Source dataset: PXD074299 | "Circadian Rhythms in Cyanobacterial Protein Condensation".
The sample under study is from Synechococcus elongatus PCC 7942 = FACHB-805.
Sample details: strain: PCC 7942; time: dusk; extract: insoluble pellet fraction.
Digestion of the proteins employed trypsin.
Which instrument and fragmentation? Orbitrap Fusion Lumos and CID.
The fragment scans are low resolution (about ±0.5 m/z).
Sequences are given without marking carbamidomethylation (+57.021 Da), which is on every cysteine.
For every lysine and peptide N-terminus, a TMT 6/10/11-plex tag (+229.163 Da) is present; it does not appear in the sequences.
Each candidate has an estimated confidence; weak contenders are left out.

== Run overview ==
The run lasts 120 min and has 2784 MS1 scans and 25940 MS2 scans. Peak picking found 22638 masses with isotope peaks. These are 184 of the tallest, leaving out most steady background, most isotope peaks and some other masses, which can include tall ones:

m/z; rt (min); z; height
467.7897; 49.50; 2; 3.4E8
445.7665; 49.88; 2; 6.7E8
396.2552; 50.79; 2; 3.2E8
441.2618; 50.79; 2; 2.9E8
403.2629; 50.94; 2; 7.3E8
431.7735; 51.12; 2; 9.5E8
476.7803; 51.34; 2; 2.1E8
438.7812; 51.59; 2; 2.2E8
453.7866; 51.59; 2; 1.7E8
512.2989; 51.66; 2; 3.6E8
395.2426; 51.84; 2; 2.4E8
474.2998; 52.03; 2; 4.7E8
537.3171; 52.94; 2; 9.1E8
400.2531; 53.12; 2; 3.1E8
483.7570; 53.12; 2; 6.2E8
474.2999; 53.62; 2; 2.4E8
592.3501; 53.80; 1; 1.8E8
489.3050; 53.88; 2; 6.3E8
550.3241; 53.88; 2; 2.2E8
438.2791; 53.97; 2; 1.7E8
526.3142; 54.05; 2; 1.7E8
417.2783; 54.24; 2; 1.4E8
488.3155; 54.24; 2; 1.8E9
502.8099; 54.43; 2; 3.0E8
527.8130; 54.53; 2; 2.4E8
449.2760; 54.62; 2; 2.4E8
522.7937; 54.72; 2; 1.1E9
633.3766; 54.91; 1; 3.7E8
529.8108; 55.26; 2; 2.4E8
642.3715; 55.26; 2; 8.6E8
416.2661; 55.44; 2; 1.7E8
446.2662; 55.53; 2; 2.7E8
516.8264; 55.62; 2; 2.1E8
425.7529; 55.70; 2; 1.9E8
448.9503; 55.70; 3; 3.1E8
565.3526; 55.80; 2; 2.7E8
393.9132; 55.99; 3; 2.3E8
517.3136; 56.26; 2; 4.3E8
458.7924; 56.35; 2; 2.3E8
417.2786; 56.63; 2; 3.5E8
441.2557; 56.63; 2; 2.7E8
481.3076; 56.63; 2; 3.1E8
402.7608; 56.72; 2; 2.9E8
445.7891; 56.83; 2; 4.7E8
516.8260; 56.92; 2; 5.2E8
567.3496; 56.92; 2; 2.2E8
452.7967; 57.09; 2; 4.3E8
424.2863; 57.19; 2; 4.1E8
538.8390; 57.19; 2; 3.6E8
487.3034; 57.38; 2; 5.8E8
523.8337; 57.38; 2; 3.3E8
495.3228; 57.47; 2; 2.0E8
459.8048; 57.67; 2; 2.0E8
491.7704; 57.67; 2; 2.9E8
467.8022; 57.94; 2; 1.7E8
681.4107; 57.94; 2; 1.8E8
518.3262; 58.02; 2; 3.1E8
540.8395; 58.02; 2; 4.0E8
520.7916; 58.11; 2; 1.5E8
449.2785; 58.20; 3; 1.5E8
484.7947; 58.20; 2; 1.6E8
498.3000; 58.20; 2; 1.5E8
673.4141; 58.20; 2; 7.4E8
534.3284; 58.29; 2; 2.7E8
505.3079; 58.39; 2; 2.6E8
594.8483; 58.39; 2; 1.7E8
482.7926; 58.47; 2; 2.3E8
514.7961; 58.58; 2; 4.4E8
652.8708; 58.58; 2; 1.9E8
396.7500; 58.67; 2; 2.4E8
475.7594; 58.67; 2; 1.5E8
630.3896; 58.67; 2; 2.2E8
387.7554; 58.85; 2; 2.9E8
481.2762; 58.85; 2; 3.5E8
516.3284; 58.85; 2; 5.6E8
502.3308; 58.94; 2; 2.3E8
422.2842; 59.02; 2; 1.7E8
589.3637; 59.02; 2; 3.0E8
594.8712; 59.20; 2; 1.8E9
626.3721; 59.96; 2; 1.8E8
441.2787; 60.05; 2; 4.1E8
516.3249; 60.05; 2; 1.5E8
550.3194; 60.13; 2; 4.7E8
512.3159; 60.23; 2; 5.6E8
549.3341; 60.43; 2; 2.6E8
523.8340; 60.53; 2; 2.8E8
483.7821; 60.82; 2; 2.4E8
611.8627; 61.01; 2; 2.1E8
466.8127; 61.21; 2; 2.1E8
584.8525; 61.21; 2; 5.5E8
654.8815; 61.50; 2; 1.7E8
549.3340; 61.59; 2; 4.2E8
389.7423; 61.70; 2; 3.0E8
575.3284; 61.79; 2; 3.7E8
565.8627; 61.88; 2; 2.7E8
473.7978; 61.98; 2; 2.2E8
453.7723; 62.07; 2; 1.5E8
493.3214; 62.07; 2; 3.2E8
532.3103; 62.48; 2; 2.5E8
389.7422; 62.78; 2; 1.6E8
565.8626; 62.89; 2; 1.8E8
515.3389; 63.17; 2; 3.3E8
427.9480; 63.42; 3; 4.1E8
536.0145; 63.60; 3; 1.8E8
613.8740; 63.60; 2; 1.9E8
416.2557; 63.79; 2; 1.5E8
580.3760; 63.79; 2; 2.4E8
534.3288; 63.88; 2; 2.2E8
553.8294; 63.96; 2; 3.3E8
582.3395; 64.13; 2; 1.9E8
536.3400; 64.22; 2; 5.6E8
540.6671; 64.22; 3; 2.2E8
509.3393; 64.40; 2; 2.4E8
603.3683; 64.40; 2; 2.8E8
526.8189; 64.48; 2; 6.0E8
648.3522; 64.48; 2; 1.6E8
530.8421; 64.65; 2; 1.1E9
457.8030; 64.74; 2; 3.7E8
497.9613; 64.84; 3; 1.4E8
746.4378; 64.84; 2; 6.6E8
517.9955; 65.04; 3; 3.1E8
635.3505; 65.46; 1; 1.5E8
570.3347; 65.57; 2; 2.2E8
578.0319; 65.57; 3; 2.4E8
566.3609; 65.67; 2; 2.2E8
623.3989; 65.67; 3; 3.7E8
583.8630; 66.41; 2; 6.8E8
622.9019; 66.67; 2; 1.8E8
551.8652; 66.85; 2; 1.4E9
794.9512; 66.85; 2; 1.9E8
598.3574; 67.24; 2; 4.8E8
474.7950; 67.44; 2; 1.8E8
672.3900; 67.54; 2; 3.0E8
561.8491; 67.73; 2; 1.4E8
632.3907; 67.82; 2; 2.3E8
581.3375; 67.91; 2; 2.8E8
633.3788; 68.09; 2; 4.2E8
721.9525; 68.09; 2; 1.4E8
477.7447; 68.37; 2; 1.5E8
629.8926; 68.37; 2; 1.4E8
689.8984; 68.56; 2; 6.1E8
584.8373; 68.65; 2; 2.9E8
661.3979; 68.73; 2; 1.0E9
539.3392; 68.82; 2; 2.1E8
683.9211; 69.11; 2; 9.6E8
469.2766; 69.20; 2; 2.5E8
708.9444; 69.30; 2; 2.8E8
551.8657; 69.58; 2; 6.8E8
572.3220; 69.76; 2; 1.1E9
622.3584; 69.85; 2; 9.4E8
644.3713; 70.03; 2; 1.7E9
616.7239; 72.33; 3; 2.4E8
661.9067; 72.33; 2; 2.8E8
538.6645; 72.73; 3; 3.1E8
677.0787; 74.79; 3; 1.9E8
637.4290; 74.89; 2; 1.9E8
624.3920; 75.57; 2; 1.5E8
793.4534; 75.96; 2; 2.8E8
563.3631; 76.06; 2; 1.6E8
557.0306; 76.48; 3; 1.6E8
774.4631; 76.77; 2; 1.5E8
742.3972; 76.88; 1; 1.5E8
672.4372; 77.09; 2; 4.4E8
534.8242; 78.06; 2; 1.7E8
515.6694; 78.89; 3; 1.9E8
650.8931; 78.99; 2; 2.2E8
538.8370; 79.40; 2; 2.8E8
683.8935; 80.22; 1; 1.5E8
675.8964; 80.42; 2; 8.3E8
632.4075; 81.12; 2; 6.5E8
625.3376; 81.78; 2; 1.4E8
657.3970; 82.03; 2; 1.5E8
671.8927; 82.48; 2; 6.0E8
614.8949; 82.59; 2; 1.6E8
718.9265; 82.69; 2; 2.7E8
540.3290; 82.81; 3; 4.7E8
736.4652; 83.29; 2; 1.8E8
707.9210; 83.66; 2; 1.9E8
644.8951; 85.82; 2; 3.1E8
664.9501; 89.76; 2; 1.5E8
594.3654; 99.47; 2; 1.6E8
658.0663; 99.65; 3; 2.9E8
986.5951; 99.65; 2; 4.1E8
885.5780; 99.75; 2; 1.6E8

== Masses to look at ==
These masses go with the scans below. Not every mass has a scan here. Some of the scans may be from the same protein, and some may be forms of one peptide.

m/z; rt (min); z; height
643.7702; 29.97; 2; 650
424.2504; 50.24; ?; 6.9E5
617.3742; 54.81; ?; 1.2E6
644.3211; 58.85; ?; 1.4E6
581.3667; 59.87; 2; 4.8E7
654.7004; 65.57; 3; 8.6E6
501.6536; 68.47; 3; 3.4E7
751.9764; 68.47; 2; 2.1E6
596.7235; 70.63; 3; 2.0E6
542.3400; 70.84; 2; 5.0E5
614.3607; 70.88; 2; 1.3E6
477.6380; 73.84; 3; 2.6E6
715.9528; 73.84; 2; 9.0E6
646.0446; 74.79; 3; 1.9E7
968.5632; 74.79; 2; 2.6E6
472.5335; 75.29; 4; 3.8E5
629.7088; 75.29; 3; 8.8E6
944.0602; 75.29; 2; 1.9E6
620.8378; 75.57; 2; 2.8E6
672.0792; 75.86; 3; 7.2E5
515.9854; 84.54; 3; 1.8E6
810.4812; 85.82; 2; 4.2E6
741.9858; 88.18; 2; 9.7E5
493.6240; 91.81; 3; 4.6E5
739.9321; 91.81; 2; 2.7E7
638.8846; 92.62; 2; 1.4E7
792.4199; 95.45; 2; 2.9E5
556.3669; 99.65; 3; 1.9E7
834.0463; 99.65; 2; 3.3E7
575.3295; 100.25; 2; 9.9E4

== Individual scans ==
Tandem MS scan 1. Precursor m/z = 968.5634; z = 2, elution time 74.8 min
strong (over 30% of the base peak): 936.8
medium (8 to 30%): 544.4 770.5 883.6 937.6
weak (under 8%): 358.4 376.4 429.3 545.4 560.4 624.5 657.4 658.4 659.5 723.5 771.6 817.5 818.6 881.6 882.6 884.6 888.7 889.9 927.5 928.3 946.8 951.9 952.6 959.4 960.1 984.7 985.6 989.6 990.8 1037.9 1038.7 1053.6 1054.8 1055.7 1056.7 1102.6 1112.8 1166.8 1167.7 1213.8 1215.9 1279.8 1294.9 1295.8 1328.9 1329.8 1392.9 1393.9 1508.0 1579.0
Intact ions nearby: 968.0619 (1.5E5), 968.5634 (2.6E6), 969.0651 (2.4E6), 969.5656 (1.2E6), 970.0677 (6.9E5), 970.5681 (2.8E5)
Matched peaks: 376.4 y1+, 544.4 b3+, 545.4 b3+ isotope, 624.5 y3+, 657.4 b4+, 658.4 b4+ isotope, 723.5 y4+, 770.5 b5+, 771.6 b5+ isotope, 881.6 y6+, 882.6 y6+ isotope, 883.6 b6+, 884.6 b6+ isotope, 952.6 y7+, 984.7 b7+, 985.6 b7+ isotope, 1053.6 y8+, 1055.7 b8+, 1056.7 b8+ isotope, 1166.8 y9+, 1167.7 y9+ isotope, 1294.9 b11-H2O+, 1392.9 y11+, 1393.9 y11+ isotope
Top hit: QADLLITAGTVTM[+15.9949]K
Confidence: 99%
Source protein: NAD(P)H-quinone oxidoreductase subunit K (ndhK, Q31P08)

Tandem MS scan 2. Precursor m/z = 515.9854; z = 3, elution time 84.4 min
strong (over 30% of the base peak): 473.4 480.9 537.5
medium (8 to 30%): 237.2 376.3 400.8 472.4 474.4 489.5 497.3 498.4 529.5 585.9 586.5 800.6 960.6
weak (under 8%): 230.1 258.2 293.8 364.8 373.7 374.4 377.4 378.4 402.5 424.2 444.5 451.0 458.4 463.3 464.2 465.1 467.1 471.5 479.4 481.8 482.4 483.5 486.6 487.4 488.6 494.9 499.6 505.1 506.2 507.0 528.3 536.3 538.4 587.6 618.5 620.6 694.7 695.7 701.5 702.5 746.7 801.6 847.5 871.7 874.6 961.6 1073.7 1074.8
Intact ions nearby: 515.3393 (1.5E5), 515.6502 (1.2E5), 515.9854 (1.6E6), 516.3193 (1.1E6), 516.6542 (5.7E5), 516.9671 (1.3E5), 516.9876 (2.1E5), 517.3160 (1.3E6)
Matched peaks: 237.2 y2++, 376.3 y1+, 377.4 y1+ isotope, 473.4 y2+, 474.4 y2+ isotope, 480.9 b7++, 537.5 b8++, 585.9 b9++, 586.5 y3+, 587.6 y3+ isotope, 847.5 b6+, 960.6 b7+, 961.6 b7+ isotope, 1073.7 b8+, 1074.8 b8+ isotope
Top hit: VGAFENLLPK
Confidence: 98%
Source protein: Probable zeta-carotene desaturase (zds, Q31N27)

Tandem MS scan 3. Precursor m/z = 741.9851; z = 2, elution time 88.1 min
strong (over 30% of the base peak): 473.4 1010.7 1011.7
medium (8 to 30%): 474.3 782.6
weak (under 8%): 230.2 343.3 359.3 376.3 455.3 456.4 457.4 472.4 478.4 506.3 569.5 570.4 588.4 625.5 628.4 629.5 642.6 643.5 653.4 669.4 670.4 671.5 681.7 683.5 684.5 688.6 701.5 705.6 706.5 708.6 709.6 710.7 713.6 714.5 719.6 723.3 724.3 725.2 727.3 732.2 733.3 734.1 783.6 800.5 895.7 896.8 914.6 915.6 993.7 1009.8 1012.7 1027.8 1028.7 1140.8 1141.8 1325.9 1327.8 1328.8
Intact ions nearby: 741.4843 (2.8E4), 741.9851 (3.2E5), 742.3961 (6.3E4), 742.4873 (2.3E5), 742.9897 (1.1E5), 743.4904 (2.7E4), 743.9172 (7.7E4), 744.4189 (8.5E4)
Matched peaks: 343.3 b1+, 359.3 y1-NH3+, 376.3 y1+, 473.4 y2+, 474.3 y2+ isotope, 569.5 b3+, 588.4 y3+, 683.5 b4+, 701.5 y4+, 782.6 b5+, 895.7 b6+, 896.8 b6+ isotope, 914.6 y6+, 915.6 y6+ isotope, 1009.8 y7-H2O+, 1010.7 b7+, 1011.7 b7+ isotope, 1027.8 y7+, 1028.7 y7+ isotope
Top hit: LLLNVIDPK
Confidence: 99%
Source protein: Mg-protoporphyrin IX chelatase (Synpcc7942_0583, Q31QQ4)

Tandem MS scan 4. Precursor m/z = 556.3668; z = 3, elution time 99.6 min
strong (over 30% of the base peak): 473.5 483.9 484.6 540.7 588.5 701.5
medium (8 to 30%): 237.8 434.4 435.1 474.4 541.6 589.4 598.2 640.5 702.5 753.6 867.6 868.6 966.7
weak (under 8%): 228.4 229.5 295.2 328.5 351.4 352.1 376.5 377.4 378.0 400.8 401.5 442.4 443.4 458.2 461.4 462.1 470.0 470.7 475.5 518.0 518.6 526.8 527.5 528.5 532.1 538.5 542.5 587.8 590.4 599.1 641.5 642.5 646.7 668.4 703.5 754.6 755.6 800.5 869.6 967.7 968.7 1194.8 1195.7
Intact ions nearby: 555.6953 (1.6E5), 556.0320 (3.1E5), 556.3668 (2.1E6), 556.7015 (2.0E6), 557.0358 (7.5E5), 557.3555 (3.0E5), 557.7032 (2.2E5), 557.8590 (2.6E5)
Against scan 3, this peptide measures about 184.12 Da heavier. Recurring here: scan 3's y2+, y3+ and y4+. Shifted by that mass: that scan's b1+ to 527.5 (b3+ here), b3+ to 753.6 (b5+ here), b4+ to 867.6 (b6+ here), b5+ to 966.7 (b7+ here), b7+ to 1194.8 (b9+ here).
Matched peaks: 351.4 y4++, 377.4 b5++, 434.4 b6++, 473.5 y2+, 474.4 y2+ isotope, 483.9 b7++, 527.5 b3+, 528.5 b3+ isotope, 540.7 b8++, 588.5 y3+, 589.4 y3+ isotope, 598.2 b9++, 640.5 b4+, 641.5 b4+ isotope, 701.5 y4+, 702.5 y4+ isotope, 753.6 b5+, 754.6 b5+ isotope, 867.6 b6+, 868.6 b6+ isotope, 966.7 b7+, 967.7 b7+ isotope, 1194.8 b9+, 1195.7 b9+ isotope
Top hit: LALLLNVIDPK
Confidence: 99%
Source protein: Mg-protoporphyrin IX chelatase (Synpcc7942_0583, Q31QQ4)

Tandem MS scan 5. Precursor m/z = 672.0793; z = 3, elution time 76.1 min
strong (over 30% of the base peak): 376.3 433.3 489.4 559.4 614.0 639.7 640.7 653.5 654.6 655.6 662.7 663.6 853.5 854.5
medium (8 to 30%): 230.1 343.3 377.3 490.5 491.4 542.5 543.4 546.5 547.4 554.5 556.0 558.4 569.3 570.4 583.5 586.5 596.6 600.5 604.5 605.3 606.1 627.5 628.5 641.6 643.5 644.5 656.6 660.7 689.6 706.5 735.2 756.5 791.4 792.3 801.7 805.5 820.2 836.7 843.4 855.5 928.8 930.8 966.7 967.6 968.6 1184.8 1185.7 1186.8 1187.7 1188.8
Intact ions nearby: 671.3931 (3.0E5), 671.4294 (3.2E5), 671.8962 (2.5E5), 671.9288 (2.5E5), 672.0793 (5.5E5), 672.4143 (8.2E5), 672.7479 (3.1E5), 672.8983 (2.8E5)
Matched peaks: 343.3 b1+, 376.3 y1+, 377.3 y1+ isotope, 433.3 y2+, 546.5 y3+, 556.0 b8++, 570.4 a3+, 596.6 b9-H2O++, 660.7 y10++, 706.5 y4+, 735.2 b11++, 791.4 b12++, 805.5 y5+, 820.2 b13++, 836.7 y13++
Top hit: LRVPSNITVVCLGK
Confidence: 99%
Source protein: Deoxycytidine triphosphate deaminase (Synpcc7942_1900, Q31LY9)

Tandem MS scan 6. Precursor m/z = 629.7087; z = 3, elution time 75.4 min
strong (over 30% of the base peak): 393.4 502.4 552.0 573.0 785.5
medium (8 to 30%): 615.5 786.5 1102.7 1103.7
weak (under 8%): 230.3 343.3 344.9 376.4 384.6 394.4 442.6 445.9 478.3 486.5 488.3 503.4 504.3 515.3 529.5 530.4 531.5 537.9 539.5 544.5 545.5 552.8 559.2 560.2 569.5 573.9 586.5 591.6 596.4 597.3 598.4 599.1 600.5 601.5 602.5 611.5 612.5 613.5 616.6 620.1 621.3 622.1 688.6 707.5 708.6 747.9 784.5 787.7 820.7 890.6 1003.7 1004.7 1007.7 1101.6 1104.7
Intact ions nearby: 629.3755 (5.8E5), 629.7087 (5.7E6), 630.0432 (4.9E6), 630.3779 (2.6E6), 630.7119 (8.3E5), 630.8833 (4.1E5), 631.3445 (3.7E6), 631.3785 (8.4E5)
Matched peaks: 344.9 y4++, 376.4 y1+, 393.4 y5++, 445.9 b6++, 486.5 y2-H2O+, 488.3 a3+, 502.4 b7++, 504.3 y2+, 552.0 b8++, 600.5 b9++, 615.5 b4+, 616.6 b4+ isotope, 688.6 y4+, 785.5 y5+, 786.5 y5+ isotope, 890.6 b6+, 1003.7 b7+, 1004.7 b7+ isotope, 1102.7 b8+, 1103.7 b8+ isotope
Top hit: GQTVFQLVPPSQK
Confidence: 99%
Source protein: Rho termination factor-like N-terminal domain-containing protein (Synpcc7942_0971, Q31PL8)

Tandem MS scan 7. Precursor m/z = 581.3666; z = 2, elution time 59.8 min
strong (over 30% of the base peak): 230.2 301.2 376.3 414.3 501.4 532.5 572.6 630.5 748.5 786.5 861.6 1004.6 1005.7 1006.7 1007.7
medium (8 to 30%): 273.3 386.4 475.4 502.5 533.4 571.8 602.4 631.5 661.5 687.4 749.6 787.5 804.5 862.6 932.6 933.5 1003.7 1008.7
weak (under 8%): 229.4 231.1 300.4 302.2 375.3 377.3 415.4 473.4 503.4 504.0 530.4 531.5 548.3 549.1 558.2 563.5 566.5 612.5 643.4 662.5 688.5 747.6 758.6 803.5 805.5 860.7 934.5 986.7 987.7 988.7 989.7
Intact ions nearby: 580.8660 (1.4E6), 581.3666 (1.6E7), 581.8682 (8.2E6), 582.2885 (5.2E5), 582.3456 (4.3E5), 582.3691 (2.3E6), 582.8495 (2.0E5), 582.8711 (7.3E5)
Matched peaks: 273.3 a1+, 301.2 b1+, 376.3 y1+, 377.3 y1+ isotope, 386.4 a2+, 414.3 b2+, 415.4 b2+ isotope, 473.4 a3+, 475.4 y2+, 501.4 b3+, 502.5 b3+ isotope, 532.5 y3+, 533.4 y3+ isotope, 572.6 precursor-H2O++, 602.4 a4+, 612.5 b4-H2O+, 630.5 b4+, 631.5 b4+ isotope, 643.4 y4-H2O+, 661.5 y4+, 662.5 y4+ isotope, 687.4 b5+, 688.5 b5+ isotope, 748.5 y5+, 749.6 y5+ isotope, 758.6 a6+, 786.5 b6+, 787.5 b6+ isotope, 861.6 y6+, 862.6 y6+ isotope
Top hit: ALSEGVK
Confidence: 99%
Source protein: Mg-protoporphyrin IX chelatase (Synpcc7942_0583, Q31QQ4)

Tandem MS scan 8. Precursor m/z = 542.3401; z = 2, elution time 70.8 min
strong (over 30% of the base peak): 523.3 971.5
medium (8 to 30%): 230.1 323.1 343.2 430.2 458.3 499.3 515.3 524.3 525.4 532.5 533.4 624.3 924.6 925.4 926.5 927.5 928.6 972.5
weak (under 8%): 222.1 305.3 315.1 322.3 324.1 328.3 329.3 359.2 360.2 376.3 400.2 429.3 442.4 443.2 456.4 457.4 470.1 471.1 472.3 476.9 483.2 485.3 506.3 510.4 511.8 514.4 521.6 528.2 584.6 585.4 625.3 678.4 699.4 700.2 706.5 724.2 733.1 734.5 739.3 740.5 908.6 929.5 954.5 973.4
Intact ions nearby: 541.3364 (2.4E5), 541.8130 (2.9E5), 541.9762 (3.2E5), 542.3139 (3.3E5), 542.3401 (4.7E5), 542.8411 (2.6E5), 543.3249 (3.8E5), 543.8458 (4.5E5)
Matched peaks: 343.2 b1+, 456.4 b2+, 499.3 y4+, 585.4 b3+, 699.4 b4+
Top hit: LLENPLR
Confidence: 40%
Source protein: Glucose-6-phosphate 1-dehydrogenase (zwf, P29686), if the peptide is right

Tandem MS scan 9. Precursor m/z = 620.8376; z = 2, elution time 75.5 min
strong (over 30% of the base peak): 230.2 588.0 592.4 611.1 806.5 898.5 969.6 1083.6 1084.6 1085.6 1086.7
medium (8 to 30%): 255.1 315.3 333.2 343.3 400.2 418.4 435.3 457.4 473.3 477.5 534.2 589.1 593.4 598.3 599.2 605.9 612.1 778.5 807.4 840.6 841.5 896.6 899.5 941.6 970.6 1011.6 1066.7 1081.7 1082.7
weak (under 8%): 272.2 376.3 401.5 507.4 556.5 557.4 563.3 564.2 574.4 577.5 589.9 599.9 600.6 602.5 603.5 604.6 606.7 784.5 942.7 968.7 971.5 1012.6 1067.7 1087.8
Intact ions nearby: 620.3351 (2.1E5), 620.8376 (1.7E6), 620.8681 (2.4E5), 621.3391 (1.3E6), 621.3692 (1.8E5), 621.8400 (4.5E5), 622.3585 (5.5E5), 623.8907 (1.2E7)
Matched peaks: 255.1 y2-NH3+, 272.2 y2+, 315.3 a1+, 343.3 b1+, 400.2 b2+, 435.3 y3+, 457.4 b3+, 602.5 b4-H2O+, 778.5 a5+, 784.5 y5+, 806.5 b5+, 807.4 b5+ isotope, 841.5 y6+, 898.5 y7+, 899.5 y7+ isotope, 941.6 a6+, 969.6 b6+, 970.6 b6+ isotope, 1066.7 b7+, 1067.7 b7+ isotope
Top hit: LGGYWYPR
Confidence: 99%
Source protein: NADPH-dependent 7-cyano-7-deazaguanine reductase (queF, Q8GJN6)

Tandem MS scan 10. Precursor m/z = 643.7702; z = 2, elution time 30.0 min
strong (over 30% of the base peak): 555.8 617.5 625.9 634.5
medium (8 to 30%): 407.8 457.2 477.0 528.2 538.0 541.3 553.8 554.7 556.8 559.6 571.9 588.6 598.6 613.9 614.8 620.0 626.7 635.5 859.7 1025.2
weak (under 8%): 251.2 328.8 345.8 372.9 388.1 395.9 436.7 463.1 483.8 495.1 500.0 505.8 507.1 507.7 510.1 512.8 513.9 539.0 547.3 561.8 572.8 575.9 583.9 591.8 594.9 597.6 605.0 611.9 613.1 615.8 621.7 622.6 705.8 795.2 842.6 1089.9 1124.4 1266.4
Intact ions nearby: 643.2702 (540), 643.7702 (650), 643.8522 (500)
Matched peaks: no ion series assigned
Top hit: unidentified

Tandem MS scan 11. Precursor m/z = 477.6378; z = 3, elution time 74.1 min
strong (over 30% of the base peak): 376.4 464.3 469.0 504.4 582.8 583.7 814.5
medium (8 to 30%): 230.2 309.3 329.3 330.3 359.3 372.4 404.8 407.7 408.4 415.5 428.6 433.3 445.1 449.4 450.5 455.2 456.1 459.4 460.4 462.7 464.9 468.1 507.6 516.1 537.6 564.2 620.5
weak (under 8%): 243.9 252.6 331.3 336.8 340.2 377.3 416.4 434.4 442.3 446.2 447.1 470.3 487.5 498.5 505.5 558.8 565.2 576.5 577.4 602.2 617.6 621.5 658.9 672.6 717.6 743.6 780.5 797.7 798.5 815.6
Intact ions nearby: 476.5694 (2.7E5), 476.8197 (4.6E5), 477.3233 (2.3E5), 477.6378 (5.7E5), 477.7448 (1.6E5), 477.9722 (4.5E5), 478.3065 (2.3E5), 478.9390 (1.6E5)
Matched peaks: 309.3 y3++, 359.3 y1-NH3+, 372.4 b5++, 376.4 y1+, 377.3 y1+ isotope, 407.7 b6++, 464.3 b7++, 504.4 y2+, 505.5 y2+ isotope, 617.6 y3+, 672.6 b4+, 743.6 b5+, 814.5 b6+, 815.6 b6+ isotope
Top hit: SELIAAIQK
Confidence: 99%
Source protein: Rho termination factor-like N-terminal domain-containing protein (Synpcc7942_0971, Q31PL8)

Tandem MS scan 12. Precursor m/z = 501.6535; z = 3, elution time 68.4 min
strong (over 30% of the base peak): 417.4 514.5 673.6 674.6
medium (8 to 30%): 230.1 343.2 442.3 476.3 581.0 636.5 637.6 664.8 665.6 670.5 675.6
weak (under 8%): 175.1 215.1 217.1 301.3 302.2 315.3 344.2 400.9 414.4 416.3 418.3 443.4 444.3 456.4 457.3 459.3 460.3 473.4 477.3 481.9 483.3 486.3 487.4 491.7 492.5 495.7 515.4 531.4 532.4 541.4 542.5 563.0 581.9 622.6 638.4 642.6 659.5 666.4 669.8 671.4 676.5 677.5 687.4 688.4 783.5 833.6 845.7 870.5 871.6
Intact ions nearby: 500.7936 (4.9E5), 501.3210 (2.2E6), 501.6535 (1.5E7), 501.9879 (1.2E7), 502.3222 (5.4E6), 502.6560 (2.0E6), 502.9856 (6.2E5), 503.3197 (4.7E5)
Matched peaks: 175.1 y1+, 315.3 a1+, 343.2 b1+, 414.4 a2+, 417.4 y5++, 442.3 b2+, 443.4 b2+ isotope, 459.3 y4-NH3+, 460.3 y4-NH3+ isotope, 476.3 y4+, 477.3 y4+ isotope, 481.9 y6++, 514.5 b5++, 531.4 y7++, 541.4 b3+, 542.5 b3+ isotope, 581.0 y8++, 636.5 b7++, 664.8 b8++, 670.5 b4+, 671.4 b4+ isotope
Top hit: LVVEKPFGR
Confidence: 99%
Source protein: Glucose-6-phosphate 1-dehydrogenase (zwf, P29686)

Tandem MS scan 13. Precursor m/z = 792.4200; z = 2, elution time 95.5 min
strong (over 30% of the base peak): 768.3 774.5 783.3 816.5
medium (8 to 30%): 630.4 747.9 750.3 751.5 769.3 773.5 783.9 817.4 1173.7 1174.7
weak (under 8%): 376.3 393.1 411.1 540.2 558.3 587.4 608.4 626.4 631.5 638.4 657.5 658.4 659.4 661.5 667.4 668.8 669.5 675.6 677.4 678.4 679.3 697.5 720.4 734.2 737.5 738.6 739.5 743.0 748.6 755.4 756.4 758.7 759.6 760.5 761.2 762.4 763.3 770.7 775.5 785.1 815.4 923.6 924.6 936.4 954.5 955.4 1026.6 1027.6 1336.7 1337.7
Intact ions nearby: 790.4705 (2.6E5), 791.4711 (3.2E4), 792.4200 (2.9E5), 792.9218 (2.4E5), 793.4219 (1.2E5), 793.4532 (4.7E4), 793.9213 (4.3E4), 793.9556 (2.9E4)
Matched peaks: 393.1 y4-H2O+, 411.1 y4+, 540.2 y5-H2O+, 558.3 y5+, 630.4 b4+, 631.5 b4+ isotope, 750.3 y7-H2O+, 768.3 y7+, 769.3 y7+ isotope, 783.3 precursor-H2O++, 816.5 b5+, 817.4 b5+ isotope, 936.4 y8-H2O+, 954.5 y8+, 955.4 y8+ isotope, 1026.6 b7+, 1027.6 b7+ isotope, 1173.7 b8+, 1174.7 b8+ isotope, 1336.7 b9+, 1337.7 b9+ isotope
Top hit: LSSLWPLM[+15.9949]YGTA
Confidence: 85%
Source protein: NAD(P)H-quinone oxidoreductase subunit K (ndhK, Q31P08)

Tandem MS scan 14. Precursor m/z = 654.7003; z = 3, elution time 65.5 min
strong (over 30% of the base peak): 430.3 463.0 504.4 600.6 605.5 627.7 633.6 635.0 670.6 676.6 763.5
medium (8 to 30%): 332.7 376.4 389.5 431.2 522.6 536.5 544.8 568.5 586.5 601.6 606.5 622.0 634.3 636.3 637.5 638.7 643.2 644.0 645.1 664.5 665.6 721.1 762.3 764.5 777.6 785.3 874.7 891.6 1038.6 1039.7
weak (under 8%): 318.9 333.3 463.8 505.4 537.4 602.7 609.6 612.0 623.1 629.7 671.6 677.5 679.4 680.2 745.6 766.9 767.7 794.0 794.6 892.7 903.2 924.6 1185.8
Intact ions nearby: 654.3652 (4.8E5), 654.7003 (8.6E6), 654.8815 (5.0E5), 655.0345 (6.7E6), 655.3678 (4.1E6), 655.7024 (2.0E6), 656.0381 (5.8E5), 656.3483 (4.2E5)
Matched peaks: 332.7 b4++, 376.4 y1+, 389.5 b5++, 430.3 b2+, 463.0 b6++, 504.4 y2+, 505.4 y2+ isotope, 536.5 b7++, 544.8 y12+++, 600.6 b8++, 605.5 y3+, 606.5 y3+ isotope, 635.0 b9-H2O++, 664.5 b4+, 665.6 b4+ isotope, 670.6 b10-H2O++, 676.6 y4+, 677.5 y4+ isotope, 679.4 b10++, 721.1 b11-H2O++, 745.6 y5-H2O+, 763.5 y5+, 764.5 y5+ isotope, 766.9 y11++, 777.6 b5+, 794.0 b12++, 891.6 y6+, 892.7 y6+ isotope, 924.6 b6+, 1038.6 y7+, 1039.7 y7+ isotope, 1185.8 y8+
Top hit: TVPHLM[+15.9949]FQSATQK
Confidence: 99%
Source protein: Glucose-6-phosphate 1-dehydrogenase (zwf, P29686)

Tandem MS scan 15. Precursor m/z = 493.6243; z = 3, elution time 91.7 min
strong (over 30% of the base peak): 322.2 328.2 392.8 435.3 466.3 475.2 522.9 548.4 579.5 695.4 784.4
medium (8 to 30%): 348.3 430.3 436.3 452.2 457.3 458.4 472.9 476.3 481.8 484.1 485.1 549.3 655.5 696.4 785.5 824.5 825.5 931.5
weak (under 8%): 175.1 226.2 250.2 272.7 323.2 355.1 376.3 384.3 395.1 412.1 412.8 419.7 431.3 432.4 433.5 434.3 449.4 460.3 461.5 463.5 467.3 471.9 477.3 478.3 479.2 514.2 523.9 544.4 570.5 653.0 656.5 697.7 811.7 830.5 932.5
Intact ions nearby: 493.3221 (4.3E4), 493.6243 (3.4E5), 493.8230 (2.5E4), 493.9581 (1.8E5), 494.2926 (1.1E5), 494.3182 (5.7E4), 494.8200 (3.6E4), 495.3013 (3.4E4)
Matched peaks: 175.1 y1+, 322.2 y2+, 328.2 b4++, 348.3 y5++, 392.8 b5++, 412.8 y6++, 430.3 b2+, 431.3 b2+ isotope, 435.3 y3+, 436.3 y3+ isotope, 457.3 b6-H2O++, 466.3 b6++, 522.9 b7++, 548.4 y4+, 549.3 y4+ isotope, 579.5 b8++, 653.0 b9++, 655.5 b4+, 656.5 b4+ isotope, 695.4 y5+, 696.4 y5+ isotope, 784.4 b5+, 785.5 b5+ isotope, 824.5 y6+, 825.5 y6+ isotope, 931.5 b6+, 932.5 b6+ isotope
Top hit: LSPQEFLIFR
Confidence: 99%
Source protein: Deoxycytidine triphosphate deaminase (Synpcc7942_1900, Q31LY9)

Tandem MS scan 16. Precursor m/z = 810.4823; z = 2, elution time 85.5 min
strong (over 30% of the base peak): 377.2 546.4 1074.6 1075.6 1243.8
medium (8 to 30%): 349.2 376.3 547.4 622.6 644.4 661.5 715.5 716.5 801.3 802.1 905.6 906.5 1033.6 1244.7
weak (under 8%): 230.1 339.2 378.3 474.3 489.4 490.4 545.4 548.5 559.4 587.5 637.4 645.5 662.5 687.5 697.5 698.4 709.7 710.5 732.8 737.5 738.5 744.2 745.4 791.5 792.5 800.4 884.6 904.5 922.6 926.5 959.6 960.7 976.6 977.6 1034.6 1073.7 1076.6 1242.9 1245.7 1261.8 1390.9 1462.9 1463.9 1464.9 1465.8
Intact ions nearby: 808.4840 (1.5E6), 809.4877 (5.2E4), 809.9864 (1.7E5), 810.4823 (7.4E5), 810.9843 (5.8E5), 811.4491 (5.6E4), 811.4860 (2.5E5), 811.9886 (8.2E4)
Matched peaks: 349.2 a1+, 376.3 y1+, 377.2 b1+, 378.3 b1+ isotope, 474.3 b2+, 489.4 y2+, 546.4 y3+, 547.4 y3+ isotope, 559.4 a3+, 587.5 b3+, 622.6 y10++, 644.4 b4+, 645.5 b4+ isotope, 661.5 y4+, 662.5 y4+ isotope, 687.5 a5+, 697.5 b5-H2O+, 715.5 b5+, 716.5 b5+ isotope, 791.5 y5-NH3+, 801.3 precursor-H2O++, 905.6 y6+, 906.5 y6+ isotope, 976.6 y7+, 1033.6 y8+, 1034.6 y8+ isotope, 1074.6 b8+, 1075.6 b8+ isotope, 1243.8 y10+, 1244.7 b10+, 1245.7 b10+ isotope
Top hit: FPIGAPFN[+0.9840]GLK
Confidence: 95%
Source protein: Probable zeta-carotene desaturase (zds, Q31N27)

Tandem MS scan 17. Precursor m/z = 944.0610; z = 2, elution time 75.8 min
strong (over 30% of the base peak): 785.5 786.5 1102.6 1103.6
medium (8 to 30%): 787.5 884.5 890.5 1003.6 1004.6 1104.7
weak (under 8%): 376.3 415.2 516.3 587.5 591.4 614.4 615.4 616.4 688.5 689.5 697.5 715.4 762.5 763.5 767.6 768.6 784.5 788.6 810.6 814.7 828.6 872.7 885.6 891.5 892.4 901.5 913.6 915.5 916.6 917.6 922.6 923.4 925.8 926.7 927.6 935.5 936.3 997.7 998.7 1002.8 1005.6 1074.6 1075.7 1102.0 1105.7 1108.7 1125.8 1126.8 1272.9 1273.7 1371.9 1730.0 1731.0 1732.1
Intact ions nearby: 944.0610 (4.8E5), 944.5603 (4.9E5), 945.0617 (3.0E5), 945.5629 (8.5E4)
The same neutral mass as scan 6, at another charge and at about the same time. The peaks in common include that scan's b4+, b6+, b7+, b8+, y1+, y4+ and y5+.
Matched peaks: 376.3 y1+, 516.3 b3+, 587.5 a4+, 591.4 y3+, 615.4 b4+, 616.4 b4+ isotope, 688.5 y4+, 689.5 y4+ isotope, 762.5 b5+, 763.5 b5+ isotope, 785.5 y5+, 786.5 y5+ isotope, 884.5 y6+, 885.6 y6+ isotope, 890.5 b6+, 891.5 b6+ isotope, 997.7 y7+, 998.7 y7+ isotope, 1003.6 b7+, 1004.6 b7+ isotope, 1074.6 a8+, 1102.6 b8+, 1103.6 b8+ isotope, 1272.9 y9+, 1273.7 y9+ isotope
Top hit: GQTVFQLVPPSQK
Confidence: 99%
Source protein: Rho termination factor-like N-terminal domain-containing protein (Synpcc7942_0971, Q31PL8)

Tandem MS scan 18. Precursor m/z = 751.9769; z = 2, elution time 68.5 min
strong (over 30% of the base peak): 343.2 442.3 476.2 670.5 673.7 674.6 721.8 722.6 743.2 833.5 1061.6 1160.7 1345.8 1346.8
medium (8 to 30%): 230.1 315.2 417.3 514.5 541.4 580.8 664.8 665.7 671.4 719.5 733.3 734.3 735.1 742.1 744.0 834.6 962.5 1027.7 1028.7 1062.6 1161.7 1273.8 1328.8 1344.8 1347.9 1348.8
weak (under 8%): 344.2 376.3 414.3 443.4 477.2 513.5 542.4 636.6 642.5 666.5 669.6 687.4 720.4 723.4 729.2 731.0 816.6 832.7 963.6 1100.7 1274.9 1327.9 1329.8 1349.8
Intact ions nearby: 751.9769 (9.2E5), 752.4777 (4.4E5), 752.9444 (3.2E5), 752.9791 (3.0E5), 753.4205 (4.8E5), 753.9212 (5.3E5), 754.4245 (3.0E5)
Same neutral mass as scan 12, in a different charge state and at about the same time. Recurring here: that scan's b2+, b3+, b4+, b5++, b7++, y4+, y5++ and y8++.
Matched peaks: 315.2 a1+, 343.2 b1+, 414.3 a2+, 417.3 y5++, 442.3 b2+, 443.4 b2+ isotope, 476.2 y4+, 477.2 y4+ isotope, 513.5 a3+, 514.5 b5++, 541.4 b3+, 542.4 b3+ isotope, 580.8 y8++, 636.6 b7++, 670.5 b4+, 671.4 b4+ isotope, 743.2 precursor-H2O++, 816.6 y5-NH3+, 833.5 y5+, 834.6 y5+ isotope, 962.5 y6+, 963.6 y6+ isotope, 1027.7 b5+, 1028.7 b5+ isotope, 1061.6 y7+, 1062.6 y7+ isotope, 1160.7 y8+, 1161.7 y8+ isotope, 1328.8 b8+, 1329.8 b8+ isotope
Top hit: LVVEKPFGR
Confidence: 99%
Source protein: Glucose-6-phosphate 1-dehydrogenase (zwf, P29686)

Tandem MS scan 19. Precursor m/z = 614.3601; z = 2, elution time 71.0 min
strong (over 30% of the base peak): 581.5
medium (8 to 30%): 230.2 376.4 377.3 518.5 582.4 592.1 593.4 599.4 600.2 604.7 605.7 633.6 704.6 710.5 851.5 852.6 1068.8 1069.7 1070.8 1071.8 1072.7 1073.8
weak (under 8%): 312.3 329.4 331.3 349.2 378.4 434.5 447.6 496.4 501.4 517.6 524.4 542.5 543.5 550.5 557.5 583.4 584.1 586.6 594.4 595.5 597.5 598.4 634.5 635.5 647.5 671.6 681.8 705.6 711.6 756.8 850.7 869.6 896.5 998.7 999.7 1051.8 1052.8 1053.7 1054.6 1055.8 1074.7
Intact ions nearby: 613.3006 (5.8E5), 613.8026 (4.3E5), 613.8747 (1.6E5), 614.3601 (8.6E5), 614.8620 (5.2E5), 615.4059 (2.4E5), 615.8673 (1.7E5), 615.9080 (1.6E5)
Matched peaks: 376.4 y1+, 377.3 b1+, 378.4 b1+ isotope, 447.6 y2+, 496.4 a2+, 501.4 y3-NH3+, 518.5 y3+, 524.4 b2+, 581.5 b3+, 582.4 b3+ isotope, 605.7 precursor-H2O++, 647.5 y4+, 704.6 y5+, 705.6 y5+ isotope, 710.5 b4+, 711.6 b4+ isotope, 851.5 y6+
Top hit: FFGEAAK
Confidence: 99%
Source protein: Glucose-6-phosphate 1-dehydrogenase (zwf, P29686)

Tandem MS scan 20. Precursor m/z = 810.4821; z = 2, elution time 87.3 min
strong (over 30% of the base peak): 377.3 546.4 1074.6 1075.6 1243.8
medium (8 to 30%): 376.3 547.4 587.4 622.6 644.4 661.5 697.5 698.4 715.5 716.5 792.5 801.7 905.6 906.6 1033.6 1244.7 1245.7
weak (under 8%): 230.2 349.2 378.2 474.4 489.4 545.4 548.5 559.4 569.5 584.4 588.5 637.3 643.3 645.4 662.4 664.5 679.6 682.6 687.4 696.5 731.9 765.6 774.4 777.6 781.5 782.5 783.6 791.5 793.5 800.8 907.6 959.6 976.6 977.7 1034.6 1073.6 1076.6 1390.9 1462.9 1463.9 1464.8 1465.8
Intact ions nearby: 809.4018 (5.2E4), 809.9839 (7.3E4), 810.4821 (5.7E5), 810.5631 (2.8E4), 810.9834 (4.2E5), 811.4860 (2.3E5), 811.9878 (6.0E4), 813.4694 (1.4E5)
Same precursor as scan 16, but 2 min later. The peaks in common include scan 16's y2+, y3+, y4+, y6+, y7+, y8+, y10+ and y10++.
Matched peaks: 349.2 a1+, 376.3 y1+, 377.3 b1+, 378.2 b1+ isotope, 474.4 b2+, 489.4 y2+, 546.4 y3+, 547.4 y3+ isotope, 559.4 a3+, 569.5 b3-H2O+, 587.4 b3+, 588.5 b3+ isotope, 622.6 y10++, 644.4 b4+, 645.4 b4+ isotope, 661.5 y4+, 662.4 y4+ isotope, 697.5 b5-H2O+, 698.4 b5-H2O+ isotope, 715.5 b5+, 716.5 b5+ isotope, 791.5 y5-NH3+, 801.7 precursor-H2O++, 905.6 y6+, 906.6 y6+ isotope, 959.6 b7+, 976.6 y7+, 977.7 y7+ isotope, 1033.6 y8+, 1034.6 y8+ isotope, 1074.6 b8+, 1075.6 b8+ isotope, 1243.8 y10+, 1244.7 b10+, 1245.7 b10+ isotope
Top hit: FPIGAPFN[+0.9840]GLK
Confidence: 98%
Source protein: Probable zeta-carotene desaturase (zds, Q31N27)

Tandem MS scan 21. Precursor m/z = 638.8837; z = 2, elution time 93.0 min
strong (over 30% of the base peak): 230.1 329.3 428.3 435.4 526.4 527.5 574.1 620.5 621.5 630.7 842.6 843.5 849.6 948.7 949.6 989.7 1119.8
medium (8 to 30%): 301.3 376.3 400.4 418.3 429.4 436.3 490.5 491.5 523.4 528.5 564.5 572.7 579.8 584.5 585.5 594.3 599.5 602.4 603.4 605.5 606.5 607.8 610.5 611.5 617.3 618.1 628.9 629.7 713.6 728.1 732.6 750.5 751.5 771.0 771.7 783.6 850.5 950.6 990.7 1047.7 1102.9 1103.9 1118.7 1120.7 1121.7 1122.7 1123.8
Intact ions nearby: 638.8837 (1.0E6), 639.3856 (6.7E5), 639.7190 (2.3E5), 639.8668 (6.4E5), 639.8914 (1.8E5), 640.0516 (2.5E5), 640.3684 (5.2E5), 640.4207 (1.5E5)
Matched peaks: 301.3 a1+, 329.3 b1+, 400.4 a2+, 418.3 y3-NH3+, 428.3 b2+, 429.4 b2+ isotope, 435.4 y3+, 436.3 y3+ isotope, 527.5 b3+, 528.5 b3+ isotope, 564.5 y4+, 713.6 b4+, 750.5 y5+, 751.5 y5+ isotope, 842.6 b5+, 843.5 b5+ isotope, 849.6 y6+, 850.5 y6+ isotope, 948.7 y7+, 949.6 y7+ isotope, 989.7 b6+, 990.7 b6+ isotope, 1102.9 b7+, 1103.9 b7+ isotope
Top hit: VVVWEFLR
Confidence: 99%
Source protein: ATPase (Synpcc7942_2148, Q31L91)

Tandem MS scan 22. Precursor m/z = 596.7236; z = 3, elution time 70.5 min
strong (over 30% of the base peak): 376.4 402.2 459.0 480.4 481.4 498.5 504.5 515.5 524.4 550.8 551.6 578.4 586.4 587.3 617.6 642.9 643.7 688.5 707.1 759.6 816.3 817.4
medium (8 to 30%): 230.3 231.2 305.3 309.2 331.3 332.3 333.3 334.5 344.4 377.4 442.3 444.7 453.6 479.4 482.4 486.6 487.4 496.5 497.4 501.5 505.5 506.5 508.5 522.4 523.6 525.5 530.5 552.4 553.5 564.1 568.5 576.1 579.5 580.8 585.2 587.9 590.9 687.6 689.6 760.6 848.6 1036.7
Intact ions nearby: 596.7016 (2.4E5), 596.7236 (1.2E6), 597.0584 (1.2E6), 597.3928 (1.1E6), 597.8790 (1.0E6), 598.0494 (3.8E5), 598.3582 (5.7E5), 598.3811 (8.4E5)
Relative to scan 11, the neutral mass is about 357.26 Da heavier. The peaks in common include scan 11's y1+, y2+ and y3+. Shifted by that mass, divided by the ion's charge: scan 11's b6++ to 586.4 (b7++ here), b7++ to 642.9 (b8++ here).
Matched peaks: 376.4 y1+, 377.4 y1+ isotope, 459.0 b4++, 487.4 y2-NH3+, 504.5 y2+, 505.5 y2+ isotope, 515.5 b5++, 586.4 b7++, 590.9 precursor-H2O+++, 617.6 y3+, 642.9 b8++, 688.5 y4+, 689.6 y4+ isotope, 707.1 b9++, 759.6 y5+, 760.6 y5+ isotope
Top hit: KSELIAAIQK
Confidence: 99%
Source protein: Rho termination factor-like N-terminal domain-containing protein (Synpcc7942_0971, Q31PL8)

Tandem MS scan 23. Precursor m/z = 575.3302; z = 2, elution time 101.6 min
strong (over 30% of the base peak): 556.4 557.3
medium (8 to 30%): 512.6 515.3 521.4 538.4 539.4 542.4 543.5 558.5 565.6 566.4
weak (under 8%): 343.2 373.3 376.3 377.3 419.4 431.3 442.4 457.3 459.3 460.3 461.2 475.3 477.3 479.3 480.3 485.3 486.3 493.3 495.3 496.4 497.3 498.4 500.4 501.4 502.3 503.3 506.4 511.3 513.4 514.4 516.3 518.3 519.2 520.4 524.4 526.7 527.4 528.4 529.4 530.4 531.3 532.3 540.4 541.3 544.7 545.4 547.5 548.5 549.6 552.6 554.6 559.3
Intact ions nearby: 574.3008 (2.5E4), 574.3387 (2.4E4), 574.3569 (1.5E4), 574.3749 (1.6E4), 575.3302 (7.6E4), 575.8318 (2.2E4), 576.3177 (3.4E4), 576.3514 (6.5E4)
Matched peaks: no ion series assigned
Top hit: unassigned

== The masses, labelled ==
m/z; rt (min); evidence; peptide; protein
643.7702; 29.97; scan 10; unknown; -
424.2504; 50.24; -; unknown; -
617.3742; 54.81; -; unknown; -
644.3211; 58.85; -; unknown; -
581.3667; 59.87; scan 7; ALSEGVK; Mg-protoporphyrin IX chelatase (Q31QQ4)
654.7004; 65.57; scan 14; TVPHLM[+15.9949]FQSATQK; zwf
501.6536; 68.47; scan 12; LVVEKPFGR; zwf
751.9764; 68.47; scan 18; LVVEKPFGR; zwf
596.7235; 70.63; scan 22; KSELIAAIQK; Rho termination factor-like N-terminal domain-containing protein (Q31PL8)
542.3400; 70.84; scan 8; LLENPLR (only a guess); zwf, if the peptide is right
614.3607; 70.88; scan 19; FFGEAAK; zwf
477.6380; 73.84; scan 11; SELIAAIQK; Rho termination factor-like N-terminal domain-containing protein (Q31PL8)
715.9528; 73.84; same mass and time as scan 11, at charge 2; SELIAAIQK; Rho termination factor-like N-terminal domain-containing protein (Q31PL8)
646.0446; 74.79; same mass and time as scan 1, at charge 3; QADLLITAGTVTM[+15.9949]K; ndhK
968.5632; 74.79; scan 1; QADLLITAGTVTM[+15.9949]K; ndhK
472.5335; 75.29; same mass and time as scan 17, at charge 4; GQTVFQLVPPSQK; Rho termination factor-like N-terminal domain-containing protein (Q31PL8)
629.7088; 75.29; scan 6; GQTVFQLVPPSQK; Rho termination factor-like N-terminal domain-containing protein (Q31PL8)
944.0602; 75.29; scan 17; GQTVFQLVPPSQK; Rho termination factor-like N-terminal domain-containing protein (Q31PL8)
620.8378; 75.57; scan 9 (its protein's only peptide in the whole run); LGGYWYPR; queF (rests on one peptide)
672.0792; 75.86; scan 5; LRVPSNITVVCLGK; Deoxycytidine triphosphate deaminase (Q31LY9)
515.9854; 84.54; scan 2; VGAFENLLPK; zds
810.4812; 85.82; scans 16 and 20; FPIGAPFN[+0.9840]GLK; zds
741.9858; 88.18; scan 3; LLLNVIDPK; Mg-protoporphyrin IX chelatase (Q31QQ4)
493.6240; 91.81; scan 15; LSPQEFLIFR; Deoxycytidine triphosphate deaminase (Q31LY9)
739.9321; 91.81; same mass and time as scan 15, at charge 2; LSPQEFLIFR; Deoxycytidine triphosphate deaminase (Q31LY9)
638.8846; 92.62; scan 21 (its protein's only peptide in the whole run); VVVWEFLR; ATPase (Q31L91) (rests on one peptide)
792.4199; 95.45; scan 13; LSSLWPLM[+15.9949]YGTA; ndhK
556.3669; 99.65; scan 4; LALLLNVIDPK; Mg-protoporphyrin IX chelatase (Q31QQ4)
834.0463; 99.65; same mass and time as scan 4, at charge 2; LALLLNVIDPK; Mg-protoporphyrin IX chelatase (Q31QQ4)
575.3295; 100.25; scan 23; unknown; -

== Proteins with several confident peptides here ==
- Scans 1 and 13: 2 peptides of NAD(P)H-quinone oxidoreductase subunit K (ndhK, Q31P08). These scans cover residues 40-51 and 80-93 of its 235 residues.
- Scans 2, 16 and 20: 2 peptides of Probable zeta-carotene desaturase (zds, Q31N27). These scans cover residues 71-80 and 100-110 of its 481 residues.
- Scans 3, 4 and 7: 3 peptides of Mg-protoporphyrin IX chelatase (Synpcc7942_0583, Q31QQ4). These scans cover residues 27-37 and 127-133 of its 364 residues.
- Scans 5 and 15: 2 peptides of Deoxycytidine triphosphate deaminase (Synpcc7942_1900, Q31LY9). These scans cover residues 47-56 and 103-116 of its 193 residues.
- Scans 6, 11, 17 and 22: 3 peptides of Rho termination factor-like N-terminal domain-containing protein (Synpcc7942_0971, Q31PL8). These scans cover residues 69-78 and 259-271 of its 452 residues.
- Scans 12, 14, 18 and 19: 3 peptides of Glucose-6-phosphate 1-dehydrogenase (zwf, P29686). These scans cover residues 142-148, 164-172 and 375-387 of its 511 residues. Scan 8 may belong here too.